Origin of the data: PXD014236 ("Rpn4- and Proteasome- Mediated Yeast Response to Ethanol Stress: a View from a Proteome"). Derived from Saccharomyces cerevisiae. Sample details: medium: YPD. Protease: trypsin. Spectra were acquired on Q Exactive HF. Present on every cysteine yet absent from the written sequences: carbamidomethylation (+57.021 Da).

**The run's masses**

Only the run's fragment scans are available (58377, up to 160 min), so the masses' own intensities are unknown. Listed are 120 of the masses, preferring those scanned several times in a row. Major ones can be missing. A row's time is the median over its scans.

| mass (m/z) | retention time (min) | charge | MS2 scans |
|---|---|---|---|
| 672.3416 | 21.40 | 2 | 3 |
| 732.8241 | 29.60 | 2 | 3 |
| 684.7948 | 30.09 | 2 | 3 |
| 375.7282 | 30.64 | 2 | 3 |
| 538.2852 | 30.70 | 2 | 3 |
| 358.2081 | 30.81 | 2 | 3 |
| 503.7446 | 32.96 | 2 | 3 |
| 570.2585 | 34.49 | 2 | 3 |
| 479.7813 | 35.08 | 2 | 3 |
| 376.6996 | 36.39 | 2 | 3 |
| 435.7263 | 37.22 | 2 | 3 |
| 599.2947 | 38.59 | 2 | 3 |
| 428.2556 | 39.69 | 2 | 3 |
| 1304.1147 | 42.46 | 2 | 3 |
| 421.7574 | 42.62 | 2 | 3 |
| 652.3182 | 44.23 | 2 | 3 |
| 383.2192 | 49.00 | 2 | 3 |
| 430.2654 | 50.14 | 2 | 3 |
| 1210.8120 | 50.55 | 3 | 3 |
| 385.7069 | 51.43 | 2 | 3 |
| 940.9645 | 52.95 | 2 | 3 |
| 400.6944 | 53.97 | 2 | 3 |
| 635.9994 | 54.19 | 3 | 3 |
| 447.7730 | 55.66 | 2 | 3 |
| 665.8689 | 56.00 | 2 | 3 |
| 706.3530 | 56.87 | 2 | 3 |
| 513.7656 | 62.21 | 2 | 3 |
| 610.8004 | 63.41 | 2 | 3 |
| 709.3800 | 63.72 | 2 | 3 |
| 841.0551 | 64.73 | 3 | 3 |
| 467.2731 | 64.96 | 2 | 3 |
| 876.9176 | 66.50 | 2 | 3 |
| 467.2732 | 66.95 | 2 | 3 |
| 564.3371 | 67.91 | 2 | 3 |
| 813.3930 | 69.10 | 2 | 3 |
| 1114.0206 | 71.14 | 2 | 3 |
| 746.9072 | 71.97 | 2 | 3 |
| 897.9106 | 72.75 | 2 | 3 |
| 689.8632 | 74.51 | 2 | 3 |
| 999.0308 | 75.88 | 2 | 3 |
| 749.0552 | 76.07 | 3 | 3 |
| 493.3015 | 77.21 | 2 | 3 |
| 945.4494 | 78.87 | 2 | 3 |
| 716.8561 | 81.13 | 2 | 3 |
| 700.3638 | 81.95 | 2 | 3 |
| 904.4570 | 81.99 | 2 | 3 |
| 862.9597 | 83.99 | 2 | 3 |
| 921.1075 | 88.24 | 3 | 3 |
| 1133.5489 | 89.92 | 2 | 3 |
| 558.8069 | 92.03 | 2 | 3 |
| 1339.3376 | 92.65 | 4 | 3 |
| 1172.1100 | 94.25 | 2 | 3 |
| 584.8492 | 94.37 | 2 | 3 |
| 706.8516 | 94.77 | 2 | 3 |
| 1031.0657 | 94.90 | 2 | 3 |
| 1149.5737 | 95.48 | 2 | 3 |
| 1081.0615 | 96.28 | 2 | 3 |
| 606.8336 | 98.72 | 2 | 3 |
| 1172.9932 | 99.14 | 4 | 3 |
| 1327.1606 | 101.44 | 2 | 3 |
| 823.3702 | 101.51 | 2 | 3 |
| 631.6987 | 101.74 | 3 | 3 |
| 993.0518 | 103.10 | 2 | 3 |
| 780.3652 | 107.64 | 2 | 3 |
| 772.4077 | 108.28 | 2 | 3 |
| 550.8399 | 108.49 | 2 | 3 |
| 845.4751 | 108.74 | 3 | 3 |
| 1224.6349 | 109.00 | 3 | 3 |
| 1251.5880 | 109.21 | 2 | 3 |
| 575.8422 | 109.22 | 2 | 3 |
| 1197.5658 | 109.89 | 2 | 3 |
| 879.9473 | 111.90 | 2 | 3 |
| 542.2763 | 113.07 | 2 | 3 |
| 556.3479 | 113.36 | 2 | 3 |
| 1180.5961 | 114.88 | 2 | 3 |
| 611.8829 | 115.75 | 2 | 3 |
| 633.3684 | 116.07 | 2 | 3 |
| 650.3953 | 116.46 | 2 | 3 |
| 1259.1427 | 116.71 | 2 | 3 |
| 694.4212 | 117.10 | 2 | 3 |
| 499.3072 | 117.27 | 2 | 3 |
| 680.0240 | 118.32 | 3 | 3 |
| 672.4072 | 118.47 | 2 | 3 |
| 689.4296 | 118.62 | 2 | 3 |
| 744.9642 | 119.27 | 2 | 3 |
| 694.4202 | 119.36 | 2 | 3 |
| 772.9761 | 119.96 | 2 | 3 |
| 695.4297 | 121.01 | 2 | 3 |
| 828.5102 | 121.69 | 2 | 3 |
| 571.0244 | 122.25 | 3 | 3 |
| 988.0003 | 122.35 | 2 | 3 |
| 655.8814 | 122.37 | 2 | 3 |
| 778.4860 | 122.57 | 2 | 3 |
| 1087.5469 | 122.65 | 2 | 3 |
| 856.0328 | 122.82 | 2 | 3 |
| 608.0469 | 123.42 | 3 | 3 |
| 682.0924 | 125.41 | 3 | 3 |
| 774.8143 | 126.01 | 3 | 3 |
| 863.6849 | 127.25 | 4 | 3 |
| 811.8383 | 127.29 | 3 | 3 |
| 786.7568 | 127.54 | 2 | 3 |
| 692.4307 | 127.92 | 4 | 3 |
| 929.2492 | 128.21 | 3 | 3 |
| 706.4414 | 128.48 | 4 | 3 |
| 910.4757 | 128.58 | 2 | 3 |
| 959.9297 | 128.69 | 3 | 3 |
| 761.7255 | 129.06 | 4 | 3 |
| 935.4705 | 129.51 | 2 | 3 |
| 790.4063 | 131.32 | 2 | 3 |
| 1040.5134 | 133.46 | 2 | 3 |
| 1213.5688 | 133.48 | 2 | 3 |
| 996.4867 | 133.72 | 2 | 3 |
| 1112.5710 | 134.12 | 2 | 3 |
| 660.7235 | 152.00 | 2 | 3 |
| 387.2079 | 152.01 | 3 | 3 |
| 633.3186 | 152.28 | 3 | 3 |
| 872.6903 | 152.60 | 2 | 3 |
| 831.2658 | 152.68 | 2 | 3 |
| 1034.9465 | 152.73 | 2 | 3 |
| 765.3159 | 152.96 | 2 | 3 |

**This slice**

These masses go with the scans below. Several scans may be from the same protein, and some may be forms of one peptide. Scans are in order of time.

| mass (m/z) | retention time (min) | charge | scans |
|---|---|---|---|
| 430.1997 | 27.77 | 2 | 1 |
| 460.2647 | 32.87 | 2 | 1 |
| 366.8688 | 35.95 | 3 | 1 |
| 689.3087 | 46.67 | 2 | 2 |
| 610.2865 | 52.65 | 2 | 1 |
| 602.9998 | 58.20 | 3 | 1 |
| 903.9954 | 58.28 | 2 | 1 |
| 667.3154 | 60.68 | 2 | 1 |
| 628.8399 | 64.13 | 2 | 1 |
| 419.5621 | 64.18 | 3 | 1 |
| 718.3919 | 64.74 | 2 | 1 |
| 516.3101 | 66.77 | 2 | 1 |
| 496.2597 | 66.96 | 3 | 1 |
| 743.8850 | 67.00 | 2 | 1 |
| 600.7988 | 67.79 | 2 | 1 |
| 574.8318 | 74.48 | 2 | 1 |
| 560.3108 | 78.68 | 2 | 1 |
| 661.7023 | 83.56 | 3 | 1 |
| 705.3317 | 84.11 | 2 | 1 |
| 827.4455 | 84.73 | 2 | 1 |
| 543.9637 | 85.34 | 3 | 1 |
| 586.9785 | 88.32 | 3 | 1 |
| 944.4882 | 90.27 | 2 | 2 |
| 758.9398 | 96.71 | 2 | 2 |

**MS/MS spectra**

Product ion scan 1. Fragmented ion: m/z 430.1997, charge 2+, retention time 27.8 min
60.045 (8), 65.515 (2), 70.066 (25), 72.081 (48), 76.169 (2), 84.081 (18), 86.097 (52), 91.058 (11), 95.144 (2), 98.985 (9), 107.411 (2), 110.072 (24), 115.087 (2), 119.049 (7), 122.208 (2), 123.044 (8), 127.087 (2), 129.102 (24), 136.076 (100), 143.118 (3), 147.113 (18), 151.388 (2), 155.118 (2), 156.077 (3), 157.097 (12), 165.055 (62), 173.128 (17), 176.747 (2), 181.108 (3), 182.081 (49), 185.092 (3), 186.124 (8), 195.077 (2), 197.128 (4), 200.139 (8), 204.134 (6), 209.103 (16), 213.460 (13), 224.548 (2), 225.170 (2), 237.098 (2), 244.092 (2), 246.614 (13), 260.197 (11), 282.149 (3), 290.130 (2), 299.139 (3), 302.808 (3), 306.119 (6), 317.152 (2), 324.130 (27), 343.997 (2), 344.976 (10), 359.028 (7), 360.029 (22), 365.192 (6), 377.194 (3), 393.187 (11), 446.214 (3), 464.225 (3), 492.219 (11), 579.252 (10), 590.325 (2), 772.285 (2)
Fragment ions:
182.081  y1
185.092  b2
393.187  b4
464.225  b5
579.252  b6
290.130  b6^2
446.214  b5-18
60.045  a1
157.097  a2
365.192  a4
324.130  internal HAD
377.194  internal PAHA
492.219  internal PAHAD
70.066  imm P
72.081  imm V
110.072  imm H
136.076  imm Y
Peptide: SPAHADVY
Reliability: moderate, 65%
Other candidates: none
Source protein: Flavohemoprotein (YHB1, P39676), if the peptide is right

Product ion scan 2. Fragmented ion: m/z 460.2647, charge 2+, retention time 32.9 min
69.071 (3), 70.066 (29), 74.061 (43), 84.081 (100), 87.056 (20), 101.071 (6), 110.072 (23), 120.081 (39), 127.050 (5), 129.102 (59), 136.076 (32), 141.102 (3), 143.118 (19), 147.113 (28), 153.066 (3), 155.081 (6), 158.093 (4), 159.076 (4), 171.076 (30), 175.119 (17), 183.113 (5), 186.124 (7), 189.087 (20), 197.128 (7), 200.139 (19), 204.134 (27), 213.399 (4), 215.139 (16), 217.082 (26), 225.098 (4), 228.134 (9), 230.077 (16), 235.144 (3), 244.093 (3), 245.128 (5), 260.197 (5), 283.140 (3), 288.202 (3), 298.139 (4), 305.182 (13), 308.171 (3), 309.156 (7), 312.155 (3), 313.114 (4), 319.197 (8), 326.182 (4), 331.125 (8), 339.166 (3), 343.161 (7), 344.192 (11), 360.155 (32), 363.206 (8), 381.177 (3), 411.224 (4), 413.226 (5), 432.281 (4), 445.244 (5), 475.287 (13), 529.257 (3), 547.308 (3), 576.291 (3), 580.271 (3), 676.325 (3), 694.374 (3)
Fragment ions: no assignments
Peptide: unassigned

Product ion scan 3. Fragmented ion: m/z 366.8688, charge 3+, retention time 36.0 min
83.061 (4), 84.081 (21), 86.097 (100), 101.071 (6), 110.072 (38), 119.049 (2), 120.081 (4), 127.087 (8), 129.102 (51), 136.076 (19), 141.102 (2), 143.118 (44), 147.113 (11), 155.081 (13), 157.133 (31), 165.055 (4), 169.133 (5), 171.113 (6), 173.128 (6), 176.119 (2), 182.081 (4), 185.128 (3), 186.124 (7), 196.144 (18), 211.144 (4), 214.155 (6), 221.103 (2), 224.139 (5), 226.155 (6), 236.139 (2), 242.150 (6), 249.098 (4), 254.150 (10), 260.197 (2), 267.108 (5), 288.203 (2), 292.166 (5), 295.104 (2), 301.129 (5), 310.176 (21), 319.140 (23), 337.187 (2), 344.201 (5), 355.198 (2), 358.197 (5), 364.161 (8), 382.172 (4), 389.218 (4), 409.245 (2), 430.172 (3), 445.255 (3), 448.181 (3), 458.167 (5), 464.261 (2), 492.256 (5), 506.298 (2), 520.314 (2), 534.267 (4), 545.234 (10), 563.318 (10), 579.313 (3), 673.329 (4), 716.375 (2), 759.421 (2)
Fragment ions:
182.081  y1
319.140  y2
448.181  y3
545.234  y4
673.329  y5
185.128  b2
301.129  y2-18
430.172  y3-18
409.245  b4-17
157.133  a2
337.187  internal KPE-18
355.198  internal KPE
364.161  internal PEH
492.256  internal KPEH
84.081  imm K-17
86.097  imm L/I
101.071  imm Q
110.072  imm H
136.076  imm Y
Peptide: ALQIKPEHY
Reliability: strong, 90%
Other candidates: none
Source protein: Flavohemoprotein (YHB1, P39676)

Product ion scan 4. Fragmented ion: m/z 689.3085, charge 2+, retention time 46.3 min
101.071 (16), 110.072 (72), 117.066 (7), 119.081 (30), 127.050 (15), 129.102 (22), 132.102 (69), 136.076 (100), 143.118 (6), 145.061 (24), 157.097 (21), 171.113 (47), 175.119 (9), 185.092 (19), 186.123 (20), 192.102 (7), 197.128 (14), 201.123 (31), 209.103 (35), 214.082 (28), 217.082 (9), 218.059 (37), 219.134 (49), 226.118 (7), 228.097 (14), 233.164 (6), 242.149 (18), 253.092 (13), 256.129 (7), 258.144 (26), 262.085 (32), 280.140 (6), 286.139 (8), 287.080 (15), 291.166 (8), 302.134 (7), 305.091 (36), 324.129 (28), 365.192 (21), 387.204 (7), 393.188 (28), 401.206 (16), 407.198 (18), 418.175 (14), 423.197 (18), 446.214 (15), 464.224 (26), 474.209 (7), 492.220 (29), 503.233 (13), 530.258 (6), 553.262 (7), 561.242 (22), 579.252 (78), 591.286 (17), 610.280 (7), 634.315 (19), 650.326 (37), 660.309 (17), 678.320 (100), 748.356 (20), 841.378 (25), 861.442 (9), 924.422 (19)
Fragment ions:
132.102  y1
219.134  y2
185.092  b2
256.129  b3
393.188  b4
464.224  b5
579.252  b6
678.320  b7
841.378  b8
201.123  y2-18
258.144  y3-18
418.175  y4-18
446.214  b5-18
561.242  b6-18
660.309  b7-18
924.422  b9-18
157.097  a2
365.192  a4
650.326  a7
117.066  internal GS-28
127.050  internal GS-18
145.061  internal GS
209.103  internal AH
218.059  internal CG
262.085  internal TC
280.140  internal AHA
286.139  internal ADV
287.080  internal CGS-18
305.091  internal CGS
324.129  internal HAD
423.197  internal HADV
492.220  internal PAHAD
591.286  internal PAHADV
110.072  imm H
136.076  imm Y
Peptide: SPAHADVYTCGSL
Reliability: very strong, 99%
Other candidates: none
Source protein: Flavohemoprotein (YHB1, P39676)

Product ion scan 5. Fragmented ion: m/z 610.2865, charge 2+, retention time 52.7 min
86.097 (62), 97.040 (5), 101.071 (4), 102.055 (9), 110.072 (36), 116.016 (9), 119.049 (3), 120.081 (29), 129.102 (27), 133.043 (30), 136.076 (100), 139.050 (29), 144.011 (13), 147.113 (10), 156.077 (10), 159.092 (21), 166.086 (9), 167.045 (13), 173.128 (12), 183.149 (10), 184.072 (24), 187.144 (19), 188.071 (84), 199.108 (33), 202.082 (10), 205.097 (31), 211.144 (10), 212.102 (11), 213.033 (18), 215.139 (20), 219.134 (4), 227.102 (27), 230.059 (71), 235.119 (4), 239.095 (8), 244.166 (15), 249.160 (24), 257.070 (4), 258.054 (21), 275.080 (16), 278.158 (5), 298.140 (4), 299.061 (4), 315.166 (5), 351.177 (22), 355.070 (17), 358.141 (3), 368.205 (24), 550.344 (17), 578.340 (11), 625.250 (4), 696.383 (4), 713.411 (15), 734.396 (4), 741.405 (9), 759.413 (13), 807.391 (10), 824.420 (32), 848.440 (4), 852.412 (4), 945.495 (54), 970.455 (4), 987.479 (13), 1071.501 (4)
Fragment ions:
205.097  y1
734.396  y5
848.440  y6
945.495  y7
275.080  b2
852.412  b7
257.070  b2-18
258.054  b2-17
625.250  b5-17
133.043  a1
824.420  a7
368.205  internal PNR
578.340  internal PNRPI
741.405  internal PNRPIY
86.097  imm L/I
136.076  imm Y
159.092  imm W
Peptide: CNPNRPIYW
Reliability: strong, 85%
Other candidates: none
Source protein: Flavohemoprotein (YHB1, P39676)

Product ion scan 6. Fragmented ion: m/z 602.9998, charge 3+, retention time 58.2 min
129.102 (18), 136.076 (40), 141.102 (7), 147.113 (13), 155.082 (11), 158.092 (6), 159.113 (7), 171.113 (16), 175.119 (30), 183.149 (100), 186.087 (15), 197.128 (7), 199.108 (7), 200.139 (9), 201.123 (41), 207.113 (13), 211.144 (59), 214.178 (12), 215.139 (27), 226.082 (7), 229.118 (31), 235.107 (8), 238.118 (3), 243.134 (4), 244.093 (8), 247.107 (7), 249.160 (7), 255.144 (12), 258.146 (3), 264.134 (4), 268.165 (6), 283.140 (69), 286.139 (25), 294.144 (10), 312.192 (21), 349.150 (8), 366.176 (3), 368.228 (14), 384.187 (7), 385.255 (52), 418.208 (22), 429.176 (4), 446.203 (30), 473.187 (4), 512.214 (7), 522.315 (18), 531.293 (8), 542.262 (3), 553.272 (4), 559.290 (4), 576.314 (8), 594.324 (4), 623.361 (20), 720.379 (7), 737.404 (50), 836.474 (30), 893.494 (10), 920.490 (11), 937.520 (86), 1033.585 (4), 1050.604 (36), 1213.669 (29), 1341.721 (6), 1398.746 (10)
Fragment ions:
175.119  y1
385.255  y3
522.315  y4
623.361  y5
737.404  y6
836.474  y7
937.520  y8
1050.604  y9
1213.669  y10
1341.721  y11
1398.746  y12
211.144  b2
312.192  b3
594.324  b6
158.092  y1-17
368.228  y3-17
720.379  y6-17
920.490  y8-17
1033.585  y9-17
576.314  b6-18
183.149  a2
155.082  internal PG
171.113  internal TP-28
186.087  internal GQ
197.128  internal IT-18
199.108  internal TP
201.123  internal TV
215.139  internal IT
283.140  internal PGQ
349.150  internal GQY
384.187  internal TPGQ
446.203  internal PGQY
559.290  internal PGQYI
136.076  imm Y
Peptide: PITPGQYITVNTHPIR
Reliability: very strong, 99%
Other candidates: none
Source protein: Flavohemoprotein (YHB1, P39676)

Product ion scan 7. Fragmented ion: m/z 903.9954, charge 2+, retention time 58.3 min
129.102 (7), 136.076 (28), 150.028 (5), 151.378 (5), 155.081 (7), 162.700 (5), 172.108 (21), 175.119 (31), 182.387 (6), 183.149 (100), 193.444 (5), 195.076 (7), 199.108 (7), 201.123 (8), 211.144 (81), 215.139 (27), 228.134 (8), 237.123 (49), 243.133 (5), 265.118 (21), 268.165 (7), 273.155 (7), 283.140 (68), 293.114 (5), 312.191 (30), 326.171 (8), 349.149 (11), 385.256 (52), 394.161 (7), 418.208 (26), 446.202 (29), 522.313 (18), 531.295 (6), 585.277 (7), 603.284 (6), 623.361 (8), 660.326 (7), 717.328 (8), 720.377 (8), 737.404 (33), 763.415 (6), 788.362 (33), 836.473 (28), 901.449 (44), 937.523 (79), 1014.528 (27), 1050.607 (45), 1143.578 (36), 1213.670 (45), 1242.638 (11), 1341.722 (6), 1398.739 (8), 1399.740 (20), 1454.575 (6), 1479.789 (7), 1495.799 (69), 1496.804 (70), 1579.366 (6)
Same neutral mass as scan 6, at another charge and at about the same time. Shared peaks include scan 6's y5, y6, y7, y8, y9, y10, y11 and y12.
Fragment ions:
175.119  y1
385.256  y3
522.313  y4
623.361  y5
737.404  y6
836.473  y7
937.523  y8
1050.607  y9
1213.670  y10
1341.722  y11
1398.739  y12
1495.799  y13
211.144  b2
312.191  b3
720.377  y6-17
183.149  a2
155.081  internal PG
199.108  internal TP
201.123  internal TV
215.139  internal IT
283.140  internal PGQ
349.149  internal GQY
446.202  internal PGQY
136.076  imm Y
1496.804  y13+i
Peptide: PITPGQYITVNTHPIR
Reliability: very strong, 99%
Other candidates: none
Source protein: Flavohemoprotein (YHB1, P39676)

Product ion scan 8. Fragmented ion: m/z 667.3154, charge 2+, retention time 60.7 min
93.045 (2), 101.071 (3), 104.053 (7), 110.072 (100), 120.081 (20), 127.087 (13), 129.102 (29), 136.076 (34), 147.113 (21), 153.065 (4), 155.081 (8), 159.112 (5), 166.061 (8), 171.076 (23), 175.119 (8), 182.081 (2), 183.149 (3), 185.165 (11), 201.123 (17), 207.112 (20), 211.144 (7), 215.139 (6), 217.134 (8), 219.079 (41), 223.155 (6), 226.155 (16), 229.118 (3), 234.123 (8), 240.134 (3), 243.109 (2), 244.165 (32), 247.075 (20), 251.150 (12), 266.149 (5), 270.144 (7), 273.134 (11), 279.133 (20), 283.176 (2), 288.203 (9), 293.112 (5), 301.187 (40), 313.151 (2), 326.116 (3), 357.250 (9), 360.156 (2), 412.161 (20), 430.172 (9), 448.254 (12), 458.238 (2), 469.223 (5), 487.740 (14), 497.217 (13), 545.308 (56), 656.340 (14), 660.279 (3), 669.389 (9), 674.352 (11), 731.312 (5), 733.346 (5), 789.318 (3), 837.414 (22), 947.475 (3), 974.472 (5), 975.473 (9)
Fragment ions:
147.113  y1
244.165  y2
301.187  y3
448.254  y4
545.308  y5
674.352  y6
837.414  y7
974.472  y8
487.740  y8^2
247.075  b2
360.156  b3
497.217  b4
660.279  b5
789.318  b6
129.102  y1-18
226.155  y2-18
283.176  y3-18
656.340  y6-18
219.079  a2
469.223  a4
127.087  internal GP-28
155.081  internal GP
223.155  internal IH-28
251.150  internal IH
293.112  internal YE
412.161  internal HYE-18
430.172  internal HYE
104.053  imm M
110.072  imm H
120.081  imm F
136.076  imm Y
Peptide: DMIHYEPFGPK
Reliability: very strong, 99%
Other candidates: none
Source protein: Flavohemoprotein (YHB1, P39676)

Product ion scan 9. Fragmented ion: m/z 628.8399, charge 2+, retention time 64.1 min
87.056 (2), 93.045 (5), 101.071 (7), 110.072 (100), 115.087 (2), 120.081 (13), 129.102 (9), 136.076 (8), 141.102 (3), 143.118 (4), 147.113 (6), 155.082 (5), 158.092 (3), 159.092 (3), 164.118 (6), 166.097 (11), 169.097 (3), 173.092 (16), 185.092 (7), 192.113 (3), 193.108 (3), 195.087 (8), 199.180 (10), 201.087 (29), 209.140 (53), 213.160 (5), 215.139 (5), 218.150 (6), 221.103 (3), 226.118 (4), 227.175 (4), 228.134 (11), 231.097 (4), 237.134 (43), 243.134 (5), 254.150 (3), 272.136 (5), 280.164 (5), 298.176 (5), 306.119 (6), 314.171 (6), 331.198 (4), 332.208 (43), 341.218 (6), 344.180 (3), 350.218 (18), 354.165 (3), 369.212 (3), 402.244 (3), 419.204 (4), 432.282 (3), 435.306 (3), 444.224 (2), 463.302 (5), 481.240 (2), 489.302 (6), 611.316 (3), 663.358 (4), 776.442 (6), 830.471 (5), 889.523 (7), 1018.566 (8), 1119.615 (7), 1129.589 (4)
Fragment ions:
663.358  y5
776.442  y6
889.523  y7
1018.566  y8
1119.615  y9
481.240  b4
158.092  y1-17
272.136  y2-17
419.204  y3-17
221.103  b2-18
341.218  internal LLN
344.180  internal TEL
87.056  imm N
110.072  imm H
120.081  imm F
Peptide: HTELLNIFNR
Reliability: strong, 90%
Other candidates: none
Source protein: Flavohemoprotein (YHB1, P39676)

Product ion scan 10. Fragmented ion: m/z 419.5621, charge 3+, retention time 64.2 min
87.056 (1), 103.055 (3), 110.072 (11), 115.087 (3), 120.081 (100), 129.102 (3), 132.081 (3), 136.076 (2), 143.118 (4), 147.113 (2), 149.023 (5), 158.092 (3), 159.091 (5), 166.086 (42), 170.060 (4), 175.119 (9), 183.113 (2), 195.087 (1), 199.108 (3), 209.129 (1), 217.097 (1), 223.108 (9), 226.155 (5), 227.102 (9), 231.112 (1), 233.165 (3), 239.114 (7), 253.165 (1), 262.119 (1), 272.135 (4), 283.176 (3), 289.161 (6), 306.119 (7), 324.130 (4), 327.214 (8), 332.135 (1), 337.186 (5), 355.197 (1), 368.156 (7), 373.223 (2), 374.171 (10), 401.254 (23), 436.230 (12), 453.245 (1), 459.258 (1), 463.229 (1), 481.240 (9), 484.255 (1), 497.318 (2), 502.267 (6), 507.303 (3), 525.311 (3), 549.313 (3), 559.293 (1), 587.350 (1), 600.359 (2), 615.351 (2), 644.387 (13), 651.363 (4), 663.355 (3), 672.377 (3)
Fragment ions:
175.119  y1
289.161  y2
436.230  y3
549.313  y4
663.355  y5
239.114  b2
368.156  b3
481.240  b4
158.092  y1-17
272.135  y2-17
463.229  b4-18
453.245  a4
262.119  internal FN
87.056  imm N
110.072  imm H
120.081  imm F
Peptide: HTELLNIFNR
Reliability: very strong, 99%
Other candidates: none
Source protein: Flavohemoprotein (YHB1, P39676)

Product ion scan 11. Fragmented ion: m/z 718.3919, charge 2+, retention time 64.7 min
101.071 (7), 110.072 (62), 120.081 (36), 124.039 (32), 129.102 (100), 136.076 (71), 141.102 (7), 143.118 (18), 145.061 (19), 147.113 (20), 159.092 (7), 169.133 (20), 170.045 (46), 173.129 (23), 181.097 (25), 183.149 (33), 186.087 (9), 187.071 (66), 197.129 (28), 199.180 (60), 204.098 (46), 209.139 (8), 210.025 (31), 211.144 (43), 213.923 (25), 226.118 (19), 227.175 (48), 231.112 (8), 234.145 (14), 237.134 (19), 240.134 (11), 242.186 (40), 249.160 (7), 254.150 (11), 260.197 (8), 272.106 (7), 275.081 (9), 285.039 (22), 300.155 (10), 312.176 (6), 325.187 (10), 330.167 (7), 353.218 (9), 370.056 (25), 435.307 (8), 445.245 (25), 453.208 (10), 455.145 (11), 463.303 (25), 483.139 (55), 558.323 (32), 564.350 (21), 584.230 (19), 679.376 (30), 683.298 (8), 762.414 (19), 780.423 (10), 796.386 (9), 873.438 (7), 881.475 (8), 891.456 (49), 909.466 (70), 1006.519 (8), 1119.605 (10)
Fragment ions:
204.098  y2
227.175  b2
463.303  b4
564.350  b5
679.376  b6
780.423  b7
909.466  b8
1006.519  b9
1119.605  b10
186.087  y2-18
187.071  y2-17
300.155  y3-17
762.414  b7-18
891.456  b8-18
199.180  a2
435.307  a4
881.475  a8
453.208  internal VHTD
110.072  imm H
Peptide: IIVHTDTEPLINA
Reliability: very strong, 99%
Other candidates: none
Source protein: Flavohemoprotein (YHB1, P39676)

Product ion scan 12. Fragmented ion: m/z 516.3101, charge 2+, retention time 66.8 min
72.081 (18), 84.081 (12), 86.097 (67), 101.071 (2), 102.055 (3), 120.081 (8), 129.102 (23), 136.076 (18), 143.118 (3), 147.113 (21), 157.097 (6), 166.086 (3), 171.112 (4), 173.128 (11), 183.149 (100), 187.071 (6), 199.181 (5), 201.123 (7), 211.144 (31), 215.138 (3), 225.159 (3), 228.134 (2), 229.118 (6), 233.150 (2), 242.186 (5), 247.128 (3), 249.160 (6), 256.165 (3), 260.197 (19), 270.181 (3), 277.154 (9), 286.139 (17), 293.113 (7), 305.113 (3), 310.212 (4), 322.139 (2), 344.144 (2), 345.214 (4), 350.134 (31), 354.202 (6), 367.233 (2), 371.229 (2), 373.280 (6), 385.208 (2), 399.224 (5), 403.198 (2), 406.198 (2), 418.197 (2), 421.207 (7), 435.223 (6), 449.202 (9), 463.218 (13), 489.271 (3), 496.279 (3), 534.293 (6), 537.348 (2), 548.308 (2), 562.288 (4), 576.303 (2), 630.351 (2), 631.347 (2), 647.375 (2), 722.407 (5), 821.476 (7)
Fragment ions:
147.113  y1
260.197  y2
373.280  y3
722.407  y6
821.476  y7
211.144  b2
310.212  b3
367.233  b4
496.279  b5
129.102  y1-18
242.186  y2-18
647.375  y5-18
183.149  a2
157.097  internal VG
187.071  internal GE
249.160  internal YL-28
270.181  internal IVG
277.154  internal YL
286.139  internal VGE
293.113  internal EY
350.134  internal GEY
399.224  internal IVGE
406.198  internal EYL
449.202  internal VGEY
463.218  internal GEYL
72.081  imm V
84.081  imm K-17
86.097  imm L/I
102.055  imm E
136.076  imm Y
Peptide: PIVGEYLLK
Reliability: very strong, 99%
Other candidates: none
Source protein: Flavohemoprotein (YHB1, P39676)

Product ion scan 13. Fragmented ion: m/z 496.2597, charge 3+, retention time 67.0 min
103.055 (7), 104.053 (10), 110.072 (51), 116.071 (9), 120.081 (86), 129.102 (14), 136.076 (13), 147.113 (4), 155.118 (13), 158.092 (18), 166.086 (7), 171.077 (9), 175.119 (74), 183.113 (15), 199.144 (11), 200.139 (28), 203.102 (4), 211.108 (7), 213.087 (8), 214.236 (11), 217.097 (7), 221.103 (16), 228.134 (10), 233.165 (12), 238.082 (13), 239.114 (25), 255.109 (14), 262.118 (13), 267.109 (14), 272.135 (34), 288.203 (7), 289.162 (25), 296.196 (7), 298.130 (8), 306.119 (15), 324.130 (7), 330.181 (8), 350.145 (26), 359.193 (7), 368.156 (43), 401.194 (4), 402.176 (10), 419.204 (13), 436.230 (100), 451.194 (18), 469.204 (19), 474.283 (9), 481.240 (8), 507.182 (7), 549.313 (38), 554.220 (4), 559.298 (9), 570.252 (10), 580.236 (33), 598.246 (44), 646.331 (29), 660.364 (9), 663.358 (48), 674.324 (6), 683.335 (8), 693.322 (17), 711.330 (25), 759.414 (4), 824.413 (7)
Compared with scan 10, this peptide measures about 230.09 Da heavier. The peaks in common include scan 10's y1, y2, y3, y4 and y5. Moved by the same mass: that scan's b2 to 469.204 (b4 here), b3 to 598.246 (b5 here), b4 to 711.330 (b6 here).
Fragment ions:
175.119  y1
289.162  y2
436.230  y3
549.313  y4
663.358  y5
368.156  b3
469.204  b4
598.246  b5
711.330  b6
824.413  b7
158.092  y1-17
272.135  y2-17
419.204  y3-17
646.331  y5-17
759.414  y6-17
213.087  b2-18
350.145  b3-18
451.194  b4-18
580.236  b5-18
693.322  b6-18
203.102  a2
570.252  a5
683.335  a6
200.139  internal LN-28
221.103  internal HT-18
228.134  internal LN
239.114  internal HT
262.118  internal FN
267.109  internal EH
481.240  internal HTEL
110.072  imm H
120.081  imm F
Peptide: TEHTELLNIFNR
Reliability: very strong, 99%
Other candidates: none
Source protein: Flavohemoprotein (YHB1, P39676)

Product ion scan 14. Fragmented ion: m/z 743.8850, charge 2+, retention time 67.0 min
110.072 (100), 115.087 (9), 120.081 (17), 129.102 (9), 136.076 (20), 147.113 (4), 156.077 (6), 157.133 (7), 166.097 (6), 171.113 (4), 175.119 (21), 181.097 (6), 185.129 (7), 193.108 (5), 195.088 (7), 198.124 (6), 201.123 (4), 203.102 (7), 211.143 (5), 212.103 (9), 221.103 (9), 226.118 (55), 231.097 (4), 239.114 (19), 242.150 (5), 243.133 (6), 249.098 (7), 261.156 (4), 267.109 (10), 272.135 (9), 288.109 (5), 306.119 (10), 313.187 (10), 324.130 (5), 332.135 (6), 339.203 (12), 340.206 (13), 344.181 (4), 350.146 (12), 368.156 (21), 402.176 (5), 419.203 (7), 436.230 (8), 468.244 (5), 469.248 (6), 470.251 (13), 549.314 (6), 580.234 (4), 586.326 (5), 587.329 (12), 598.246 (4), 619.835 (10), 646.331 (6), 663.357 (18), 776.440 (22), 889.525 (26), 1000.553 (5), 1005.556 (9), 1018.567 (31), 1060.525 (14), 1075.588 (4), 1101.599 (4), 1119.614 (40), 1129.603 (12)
The same neutral mass as scan 13, at another charge and at about the same time. Recurring here: scan 13's b3, b5, y1, y3, y4 and y5.
Fragment ions:
175.119  y1
436.230  y3
549.314  y4
663.357  y5
776.440  y6
889.525  y7
1018.567  y8
1119.614  y9
231.097  b2
368.156  b3
598.246  b5
272.135  y2-17
419.203  y3-17
646.331  y5-17
1000.553  y8-18
1101.599  y9-18
619.835  y10-18^2
350.146  b3-18
580.234  b5-18
203.102  a2
221.103  internal HT-18
239.114  internal HT
243.133  internal EL
249.098  internal EH-18
267.109  internal EH
344.181  internal TEL
110.072  imm H
120.081  imm F
Peptide: TEHTELLNIFNR
Reliability: very strong, 99%
Other candidates: none
Source protein: Flavohemoprotein (YHB1, P39676)

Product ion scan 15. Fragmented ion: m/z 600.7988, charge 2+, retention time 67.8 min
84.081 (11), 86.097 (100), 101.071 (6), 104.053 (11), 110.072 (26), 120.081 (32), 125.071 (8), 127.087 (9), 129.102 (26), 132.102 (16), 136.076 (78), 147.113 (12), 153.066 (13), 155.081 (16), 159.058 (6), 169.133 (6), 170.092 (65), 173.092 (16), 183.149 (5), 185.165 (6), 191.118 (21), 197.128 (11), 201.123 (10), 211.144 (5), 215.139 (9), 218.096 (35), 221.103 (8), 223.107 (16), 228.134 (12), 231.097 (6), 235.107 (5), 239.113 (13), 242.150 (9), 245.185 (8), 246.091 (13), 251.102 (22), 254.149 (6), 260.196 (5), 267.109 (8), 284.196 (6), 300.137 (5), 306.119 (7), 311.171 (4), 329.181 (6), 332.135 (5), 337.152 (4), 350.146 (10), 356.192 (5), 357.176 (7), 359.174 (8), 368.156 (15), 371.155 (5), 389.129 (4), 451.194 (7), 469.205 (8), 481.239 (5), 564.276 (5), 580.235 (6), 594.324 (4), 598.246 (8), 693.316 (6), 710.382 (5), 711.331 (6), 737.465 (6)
Fragment ions:
132.102  y1
245.185  y2
246.091  b2
359.174  b3
594.324  y5-18
218.096  a2
350.146  internal TEH-18
368.156  internal TEH
469.205  internal TEHT
481.239  internal LTEH
86.097  imm L/I
104.053  imm M
110.072  imm H
Peptide: NMLTEHTELL
Reliability: very weak, 30%
Other candidates: none
Source protein: Flavohemoprotein (YHB1, P39676), if the peptide is right

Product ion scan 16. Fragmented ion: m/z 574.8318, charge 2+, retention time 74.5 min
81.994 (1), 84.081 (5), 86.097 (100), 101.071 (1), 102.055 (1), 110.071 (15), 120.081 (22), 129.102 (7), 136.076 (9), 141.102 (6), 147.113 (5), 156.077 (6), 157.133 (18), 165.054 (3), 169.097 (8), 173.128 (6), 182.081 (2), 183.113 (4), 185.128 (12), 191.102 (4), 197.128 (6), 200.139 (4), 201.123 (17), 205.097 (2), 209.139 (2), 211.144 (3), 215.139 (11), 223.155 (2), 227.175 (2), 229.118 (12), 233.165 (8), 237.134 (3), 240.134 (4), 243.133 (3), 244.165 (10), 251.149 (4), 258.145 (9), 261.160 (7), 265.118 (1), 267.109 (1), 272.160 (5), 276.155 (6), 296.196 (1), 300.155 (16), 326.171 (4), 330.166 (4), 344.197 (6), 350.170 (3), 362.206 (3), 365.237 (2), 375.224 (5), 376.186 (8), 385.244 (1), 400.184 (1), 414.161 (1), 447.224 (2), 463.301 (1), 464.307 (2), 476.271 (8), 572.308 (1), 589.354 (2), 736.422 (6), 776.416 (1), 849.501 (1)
Fragment ions:
147.113  y1
276.155  y2
375.224  y3
476.271  y4
589.354  y5
736.422  y6
849.501  y7
185.128  b2
300.155  b3
129.102  y1-18
258.145  y2-18
157.133  a2
272.160  a3
173.128  internal TV-28
183.113  internal TV-18
197.128  internal IT-18
201.123  internal TV
215.139  internal IT
229.118  internal DI
233.165  internal IF-28
261.160  internal IF
330.166  internal TVE
344.197  internal FIT-18
362.206  internal FIT
376.186  internal DIF
447.224  internal ADIF
84.081  imm K-17
86.097  imm L/I
102.055  imm E
120.081  imm F
Peptide: IADIFITVEK
Reliability: very strong, 99%
Other candidates: none
Source protein: Flavohemoprotein (YHB1, P39676)

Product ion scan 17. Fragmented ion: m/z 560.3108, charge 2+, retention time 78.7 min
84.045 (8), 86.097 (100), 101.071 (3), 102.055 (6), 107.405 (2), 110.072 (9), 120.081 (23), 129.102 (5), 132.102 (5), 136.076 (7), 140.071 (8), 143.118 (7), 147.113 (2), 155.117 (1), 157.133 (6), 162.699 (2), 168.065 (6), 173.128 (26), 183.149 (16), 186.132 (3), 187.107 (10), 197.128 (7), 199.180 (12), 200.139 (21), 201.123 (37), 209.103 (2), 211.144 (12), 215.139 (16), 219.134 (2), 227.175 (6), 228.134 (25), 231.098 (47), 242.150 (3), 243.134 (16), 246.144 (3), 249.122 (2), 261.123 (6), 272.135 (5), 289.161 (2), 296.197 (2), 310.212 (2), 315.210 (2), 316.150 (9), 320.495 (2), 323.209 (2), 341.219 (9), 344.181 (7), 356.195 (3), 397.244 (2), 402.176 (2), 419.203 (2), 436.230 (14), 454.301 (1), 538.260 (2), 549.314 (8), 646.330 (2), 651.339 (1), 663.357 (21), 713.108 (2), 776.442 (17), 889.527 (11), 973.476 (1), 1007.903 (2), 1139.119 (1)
Against scan 10, the neutral mass is about 137.06 Da lighter. Shared peaks include scan 10's y2, y3, y4 and y5. Shifted by that mass: that scan's b3 to 231.098 (b2 here), b4 to 344.181 (b3 here).
Fragment ions:
289.161  y2
436.230  y3
549.314  y4
663.357  y5
776.442  y6
889.527  y7
231.098  b2
344.181  b3
272.135  y2-17
419.203  y3-17
646.330  y5-17
199.180  internal LL-28
200.139  internal LN-28
215.139  internal EL-28
227.175  internal LL
228.134  internal LN
243.134  internal EL
341.219  internal LLN
454.301  internal LLNI
84.045  imm E-18
86.097  imm L/I
102.055  imm E
120.081  imm F
Peptide: TELLNIFNR
Reliability: very strong, 99%
Other candidates: none
Source protein: Flavohemoprotein (YHB1, P39676)

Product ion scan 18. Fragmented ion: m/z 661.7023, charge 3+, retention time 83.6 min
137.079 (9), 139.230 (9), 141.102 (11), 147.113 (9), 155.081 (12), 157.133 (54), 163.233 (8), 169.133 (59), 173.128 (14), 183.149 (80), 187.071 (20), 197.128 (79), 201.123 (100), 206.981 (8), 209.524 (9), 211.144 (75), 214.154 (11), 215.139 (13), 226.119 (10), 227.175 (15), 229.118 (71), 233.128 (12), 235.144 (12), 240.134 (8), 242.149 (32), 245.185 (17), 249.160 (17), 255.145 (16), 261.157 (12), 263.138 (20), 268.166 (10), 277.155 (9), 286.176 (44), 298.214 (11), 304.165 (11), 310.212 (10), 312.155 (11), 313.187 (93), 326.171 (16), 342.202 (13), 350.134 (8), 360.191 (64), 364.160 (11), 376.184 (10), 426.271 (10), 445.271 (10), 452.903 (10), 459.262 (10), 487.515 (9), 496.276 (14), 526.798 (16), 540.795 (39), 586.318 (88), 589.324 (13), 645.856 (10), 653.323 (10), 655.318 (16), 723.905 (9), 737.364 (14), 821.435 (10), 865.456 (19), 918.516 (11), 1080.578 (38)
Fragment ions:
245.185  y2
313.187  b3
426.271  b4
459.262  b8^2
1080.578  b9
540.795  b9^2
589.324  b10^2
645.856  b11^2
723.905  b13^2
227.175  y2-18
157.133  a2
Peptide: ALQIKPEHYPIVGEYLL
Reliability: very strong, 99%
Other candidates: none
Source protein: Flavohemoprotein (YHB1, P39676)

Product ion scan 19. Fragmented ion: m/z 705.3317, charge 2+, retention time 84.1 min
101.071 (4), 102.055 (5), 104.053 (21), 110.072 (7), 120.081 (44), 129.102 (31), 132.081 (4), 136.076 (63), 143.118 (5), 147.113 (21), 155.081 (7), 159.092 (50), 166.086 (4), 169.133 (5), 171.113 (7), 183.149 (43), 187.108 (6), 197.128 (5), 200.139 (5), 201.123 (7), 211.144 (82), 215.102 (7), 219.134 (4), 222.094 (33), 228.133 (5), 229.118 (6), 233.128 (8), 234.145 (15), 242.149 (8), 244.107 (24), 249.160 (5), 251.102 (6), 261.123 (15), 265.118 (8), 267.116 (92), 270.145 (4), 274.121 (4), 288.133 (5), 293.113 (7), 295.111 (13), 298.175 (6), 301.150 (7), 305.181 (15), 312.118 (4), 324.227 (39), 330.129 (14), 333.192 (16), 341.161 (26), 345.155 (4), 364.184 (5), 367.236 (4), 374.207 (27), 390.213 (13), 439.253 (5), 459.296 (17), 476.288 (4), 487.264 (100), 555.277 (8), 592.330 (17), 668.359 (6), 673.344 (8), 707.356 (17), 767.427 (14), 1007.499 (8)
Fragment ions:
147.113  y1
333.192  y2
390.213  y3
487.264  y4
673.344  y5
295.111  b2
129.102  y1-18
267.116  a2
312.118  internal EEA-18
330.129  internal EEA
341.161  internal WPG
102.055  imm E
104.053  imm M
136.076  imm Y
159.092  imm W
Peptide: MYEEALWPGWK
Reliability: very strong, 99%
Other candidates: none
Source protein: Flavohemoprotein (YHB1, P39676)

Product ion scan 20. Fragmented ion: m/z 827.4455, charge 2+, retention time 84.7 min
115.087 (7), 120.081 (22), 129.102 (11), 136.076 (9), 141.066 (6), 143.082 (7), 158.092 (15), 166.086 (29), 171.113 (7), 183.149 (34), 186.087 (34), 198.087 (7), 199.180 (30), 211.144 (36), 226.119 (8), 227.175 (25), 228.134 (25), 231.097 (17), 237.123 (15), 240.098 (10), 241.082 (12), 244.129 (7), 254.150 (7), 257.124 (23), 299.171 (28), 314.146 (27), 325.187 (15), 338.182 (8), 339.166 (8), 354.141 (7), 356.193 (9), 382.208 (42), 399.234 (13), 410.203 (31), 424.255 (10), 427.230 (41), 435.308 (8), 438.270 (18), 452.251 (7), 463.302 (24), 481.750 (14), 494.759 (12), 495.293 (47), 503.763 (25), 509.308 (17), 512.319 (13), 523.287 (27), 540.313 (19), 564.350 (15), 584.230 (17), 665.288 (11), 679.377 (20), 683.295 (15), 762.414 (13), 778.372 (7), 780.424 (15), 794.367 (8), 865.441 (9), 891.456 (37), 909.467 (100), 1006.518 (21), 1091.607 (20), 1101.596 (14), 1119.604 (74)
Against scan 11, the neutral mass is about 218.11 Da heavier. The peaks in common include scan 11's b2, b4, b5, b6, b7, b8, b9 and b10.
Fragment ions:
166.086  y1
237.123  y2
227.175  b2
463.302  b4
564.350  b5
679.377  b6
780.424  b7
909.467  b8
1006.518  b9
503.763  b9^2
1119.604  b10
762.414  b7-18
891.456  b8-18
494.759  b9-18^2
1101.596  b10-18
199.180  a2
435.308  a4
1091.607  a10
257.124  internal NAA
299.171  internal INA
338.182  internal VHT
354.141  internal HTD
438.270  internal PLIN
509.308  internal PLINA
120.081  imm F
Peptide: IIVHTDTEPLINAAF
Reliability: very strong, 99%
Other candidates: none
Source protein: Flavohemoprotein (YHB1, P39676)

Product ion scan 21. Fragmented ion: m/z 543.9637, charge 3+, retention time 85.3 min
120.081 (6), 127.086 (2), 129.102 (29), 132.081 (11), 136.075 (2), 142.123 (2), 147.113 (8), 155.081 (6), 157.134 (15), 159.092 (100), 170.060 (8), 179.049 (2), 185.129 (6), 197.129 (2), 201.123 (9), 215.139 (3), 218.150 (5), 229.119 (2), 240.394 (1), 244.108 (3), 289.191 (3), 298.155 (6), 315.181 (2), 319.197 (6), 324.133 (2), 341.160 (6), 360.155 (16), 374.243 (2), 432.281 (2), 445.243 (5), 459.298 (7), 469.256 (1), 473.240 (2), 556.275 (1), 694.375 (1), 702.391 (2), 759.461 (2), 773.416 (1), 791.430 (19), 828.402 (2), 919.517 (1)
Fragment ions:
147.113  y1
218.150  y2
319.197  y3
432.281  y4
694.375  y6
791.430  y7
919.517  y8
185.129  b2
129.102  y1-18
201.123  y2-17
773.416  y7-18
157.134  a2
127.086  internal PG-28
155.081  internal PG
197.129  internal IT-18
215.139  internal IT
229.119  internal DI
244.108  internal GW
315.181  internal WK
341.160  internal WPG
360.155  internal PFD
469.256  internal PGWK
473.240  internal PFDI
120.081  imm F
159.092  imm W
Peptide: ALWPGWKPFDITAK
Reliability: very strong, 99%
Other candidates: none
Source protein: Flavohemoprotein (YHB1, P39676)

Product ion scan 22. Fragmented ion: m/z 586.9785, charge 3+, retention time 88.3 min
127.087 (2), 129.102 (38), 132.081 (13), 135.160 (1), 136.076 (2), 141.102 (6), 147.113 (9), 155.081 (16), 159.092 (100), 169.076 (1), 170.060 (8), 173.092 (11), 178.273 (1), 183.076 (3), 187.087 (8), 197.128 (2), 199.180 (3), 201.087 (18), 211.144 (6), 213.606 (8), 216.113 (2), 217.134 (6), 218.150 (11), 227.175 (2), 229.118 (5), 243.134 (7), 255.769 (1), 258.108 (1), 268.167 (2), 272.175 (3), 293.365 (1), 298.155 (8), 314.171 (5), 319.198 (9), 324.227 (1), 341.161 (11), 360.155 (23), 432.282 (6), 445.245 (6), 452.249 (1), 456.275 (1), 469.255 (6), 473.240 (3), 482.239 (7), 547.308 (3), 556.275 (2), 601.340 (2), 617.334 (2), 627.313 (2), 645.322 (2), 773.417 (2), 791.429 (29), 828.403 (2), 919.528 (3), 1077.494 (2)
Compared with scan 21, the neutral mass is about 129.04 Da heavier. Recurring here: scan 21's y1, y2, y3, y4, y7 and y8. Moved by the same mass: that scan's b2 to 314.171 (b3 here).
Fragment ions:
147.113  y1
218.150  y2
319.198  y3
432.282  y4
547.308  y5
791.429  y7
919.528  y8
201.087  b2
314.171  b3
129.102  y1-18
773.417  y7-18
183.076  b2-18
482.239  b4-18
173.092  a2
127.087  internal PG-28
155.081  internal PG
229.118  internal DI
341.161  internal WPG
360.155  internal PFD
469.255  internal PGWK
473.240  internal PFDI
645.322  internal PFDITA
159.092  imm W
Peptide: EALWPGWKPFDITAK
Reliability: very strong, 99%
Other candidates: none
Source protein: Flavohemoprotein (YHB1, P39676)

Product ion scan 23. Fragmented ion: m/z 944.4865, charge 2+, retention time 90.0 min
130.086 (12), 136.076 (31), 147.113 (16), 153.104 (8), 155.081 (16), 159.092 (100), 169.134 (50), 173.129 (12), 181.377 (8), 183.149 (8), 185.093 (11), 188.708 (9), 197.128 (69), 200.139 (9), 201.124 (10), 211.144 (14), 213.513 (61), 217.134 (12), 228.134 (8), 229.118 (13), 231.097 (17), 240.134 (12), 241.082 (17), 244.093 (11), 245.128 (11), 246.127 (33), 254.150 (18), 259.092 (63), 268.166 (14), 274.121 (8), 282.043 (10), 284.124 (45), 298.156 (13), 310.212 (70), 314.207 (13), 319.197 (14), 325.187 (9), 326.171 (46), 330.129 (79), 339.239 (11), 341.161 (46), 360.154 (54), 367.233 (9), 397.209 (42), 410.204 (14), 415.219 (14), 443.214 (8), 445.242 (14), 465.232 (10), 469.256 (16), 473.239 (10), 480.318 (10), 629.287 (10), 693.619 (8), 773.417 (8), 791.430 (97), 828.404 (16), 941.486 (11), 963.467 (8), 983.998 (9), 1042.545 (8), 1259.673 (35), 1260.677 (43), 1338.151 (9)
Against scan 22, the neutral mass is about 129.04 Da heavier. Shared peaks include scan 22's y1, y3 and y7. Moved by the same mass: scan 22's b2 to 330.129 (b3 here), b3 to 443.214 (b4 here).
Fragment ions:
147.113  y1
319.197  y3
791.430  y7
1259.673  y11
259.092  b2
330.129  b3
443.214  b4
629.287  b5
130.086  y1-17
200.139  y2-18
201.124  y2-17
773.417  y7-18
241.082  b2-18
231.097  a2
415.219  a4
341.161  internal WPG
360.154  internal PFD
469.256  internal PGWK
473.239  internal PFDI
159.092  imm W
1260.677  y11+i
Peptide: EEALWPGWKPFDITAK
Reliability: moderate, 70%
Other candidates: none
Source protein: Flavohemoprotein (YHB1, P39676), if the peptide is right

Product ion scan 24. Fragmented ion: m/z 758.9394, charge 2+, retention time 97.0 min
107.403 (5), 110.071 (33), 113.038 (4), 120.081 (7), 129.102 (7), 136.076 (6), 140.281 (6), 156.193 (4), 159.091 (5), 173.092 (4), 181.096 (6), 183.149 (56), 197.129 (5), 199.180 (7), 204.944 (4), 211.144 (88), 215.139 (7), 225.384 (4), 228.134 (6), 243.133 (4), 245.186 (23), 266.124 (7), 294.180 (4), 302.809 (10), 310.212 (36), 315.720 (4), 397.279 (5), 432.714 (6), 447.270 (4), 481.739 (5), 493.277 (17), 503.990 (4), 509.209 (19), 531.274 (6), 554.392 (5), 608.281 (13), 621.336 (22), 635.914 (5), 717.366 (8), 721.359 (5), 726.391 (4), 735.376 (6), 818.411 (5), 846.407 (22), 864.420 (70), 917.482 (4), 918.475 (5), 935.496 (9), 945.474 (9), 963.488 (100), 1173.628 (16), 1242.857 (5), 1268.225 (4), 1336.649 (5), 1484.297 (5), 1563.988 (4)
Fragment ions:
245.186  y2
554.392  y5
243.133  b2
493.277  b4
621.336  b5
735.376  b6
864.420  b7
432.714  b7^2
963.488  b8
1173.628  b10
717.366  b6-18
846.407  b7-18
945.474  b8-18
215.139  a2
935.496  a8
183.149  internal PL-28
197.129  internal VP
211.144  internal PL
266.124  internal HQ
310.212  internal VPL
509.209  internal HQNE
110.071  imm H
Peptide: ELIHQNEVPLVLL
Reliability: very strong, 99%
Other candidates: none
Source protein: Flavohemoprotein (YHB1, P39676)

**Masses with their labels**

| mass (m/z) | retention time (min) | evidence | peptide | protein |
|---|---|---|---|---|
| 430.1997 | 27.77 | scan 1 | SPAHADVY (uncertain) | YHB1, if the peptide is right |
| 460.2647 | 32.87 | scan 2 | unknown | - |
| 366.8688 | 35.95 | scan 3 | ALQIKPEHY | YHB1 |
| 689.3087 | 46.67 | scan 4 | SPAHADVYTCGSL | YHB1 |
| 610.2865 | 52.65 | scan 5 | CNPNRPIYW | YHB1 |
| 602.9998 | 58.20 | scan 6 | PITPGQYITVNTHPIR | YHB1 |
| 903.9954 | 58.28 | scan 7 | PITPGQYITVNTHPIR | YHB1 |
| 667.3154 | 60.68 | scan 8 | DMIHYEPFGPK | YHB1 |
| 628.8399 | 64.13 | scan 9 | HTELLNIFNR | YHB1 |
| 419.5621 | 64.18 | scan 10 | HTELLNIFNR | YHB1 |
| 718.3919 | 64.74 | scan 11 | IIVHTDTEPLINA | YHB1 |
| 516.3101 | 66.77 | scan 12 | PIVGEYLLK | YHB1 |
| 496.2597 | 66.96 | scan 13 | TEHTELLNIFNR | YHB1 |
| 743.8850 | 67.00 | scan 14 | TEHTELLNIFNR | YHB1 |
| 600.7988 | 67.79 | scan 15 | NMLTEHTELL (only a guess) | YHB1, if the peptide is right |
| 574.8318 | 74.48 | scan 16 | IADIFITVEK | YHB1 |
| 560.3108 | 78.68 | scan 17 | TELLNIFNR | YHB1 |
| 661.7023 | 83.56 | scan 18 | ALQIKPEHYPIVGEYLL | YHB1 |
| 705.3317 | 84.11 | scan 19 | MYEEALWPGWK | YHB1 |
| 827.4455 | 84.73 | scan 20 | IIVHTDTEPLINAAF | YHB1 |
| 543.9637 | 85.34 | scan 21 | ALWPGWKPFDITAK | YHB1 |
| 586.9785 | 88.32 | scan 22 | EALWPGWKPFDITAK | YHB1 |
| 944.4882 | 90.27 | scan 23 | EEALWPGWKPFDITAK (uncertain) | YHB1, if the peptide is right |
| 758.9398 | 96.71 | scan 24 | ELIHQNEVPLVLL | YHB1 |

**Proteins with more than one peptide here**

- Scans 3, 4, 5, 6, 7, 8, 9, 10, 11, 12, 13, 14, 16, 17, 18, 19, 20, 21, 22 and 24: 17 peptides of Flavohemoprotein (YHB1, P39676). These scans cover residues 34-45, 87-104, 129-138, 140-157, 183-198, 266-278, 297-305, 334-348, 353-365 and 383-393 of its 399 residues. Scans 1, 15 and 23 may belong here too.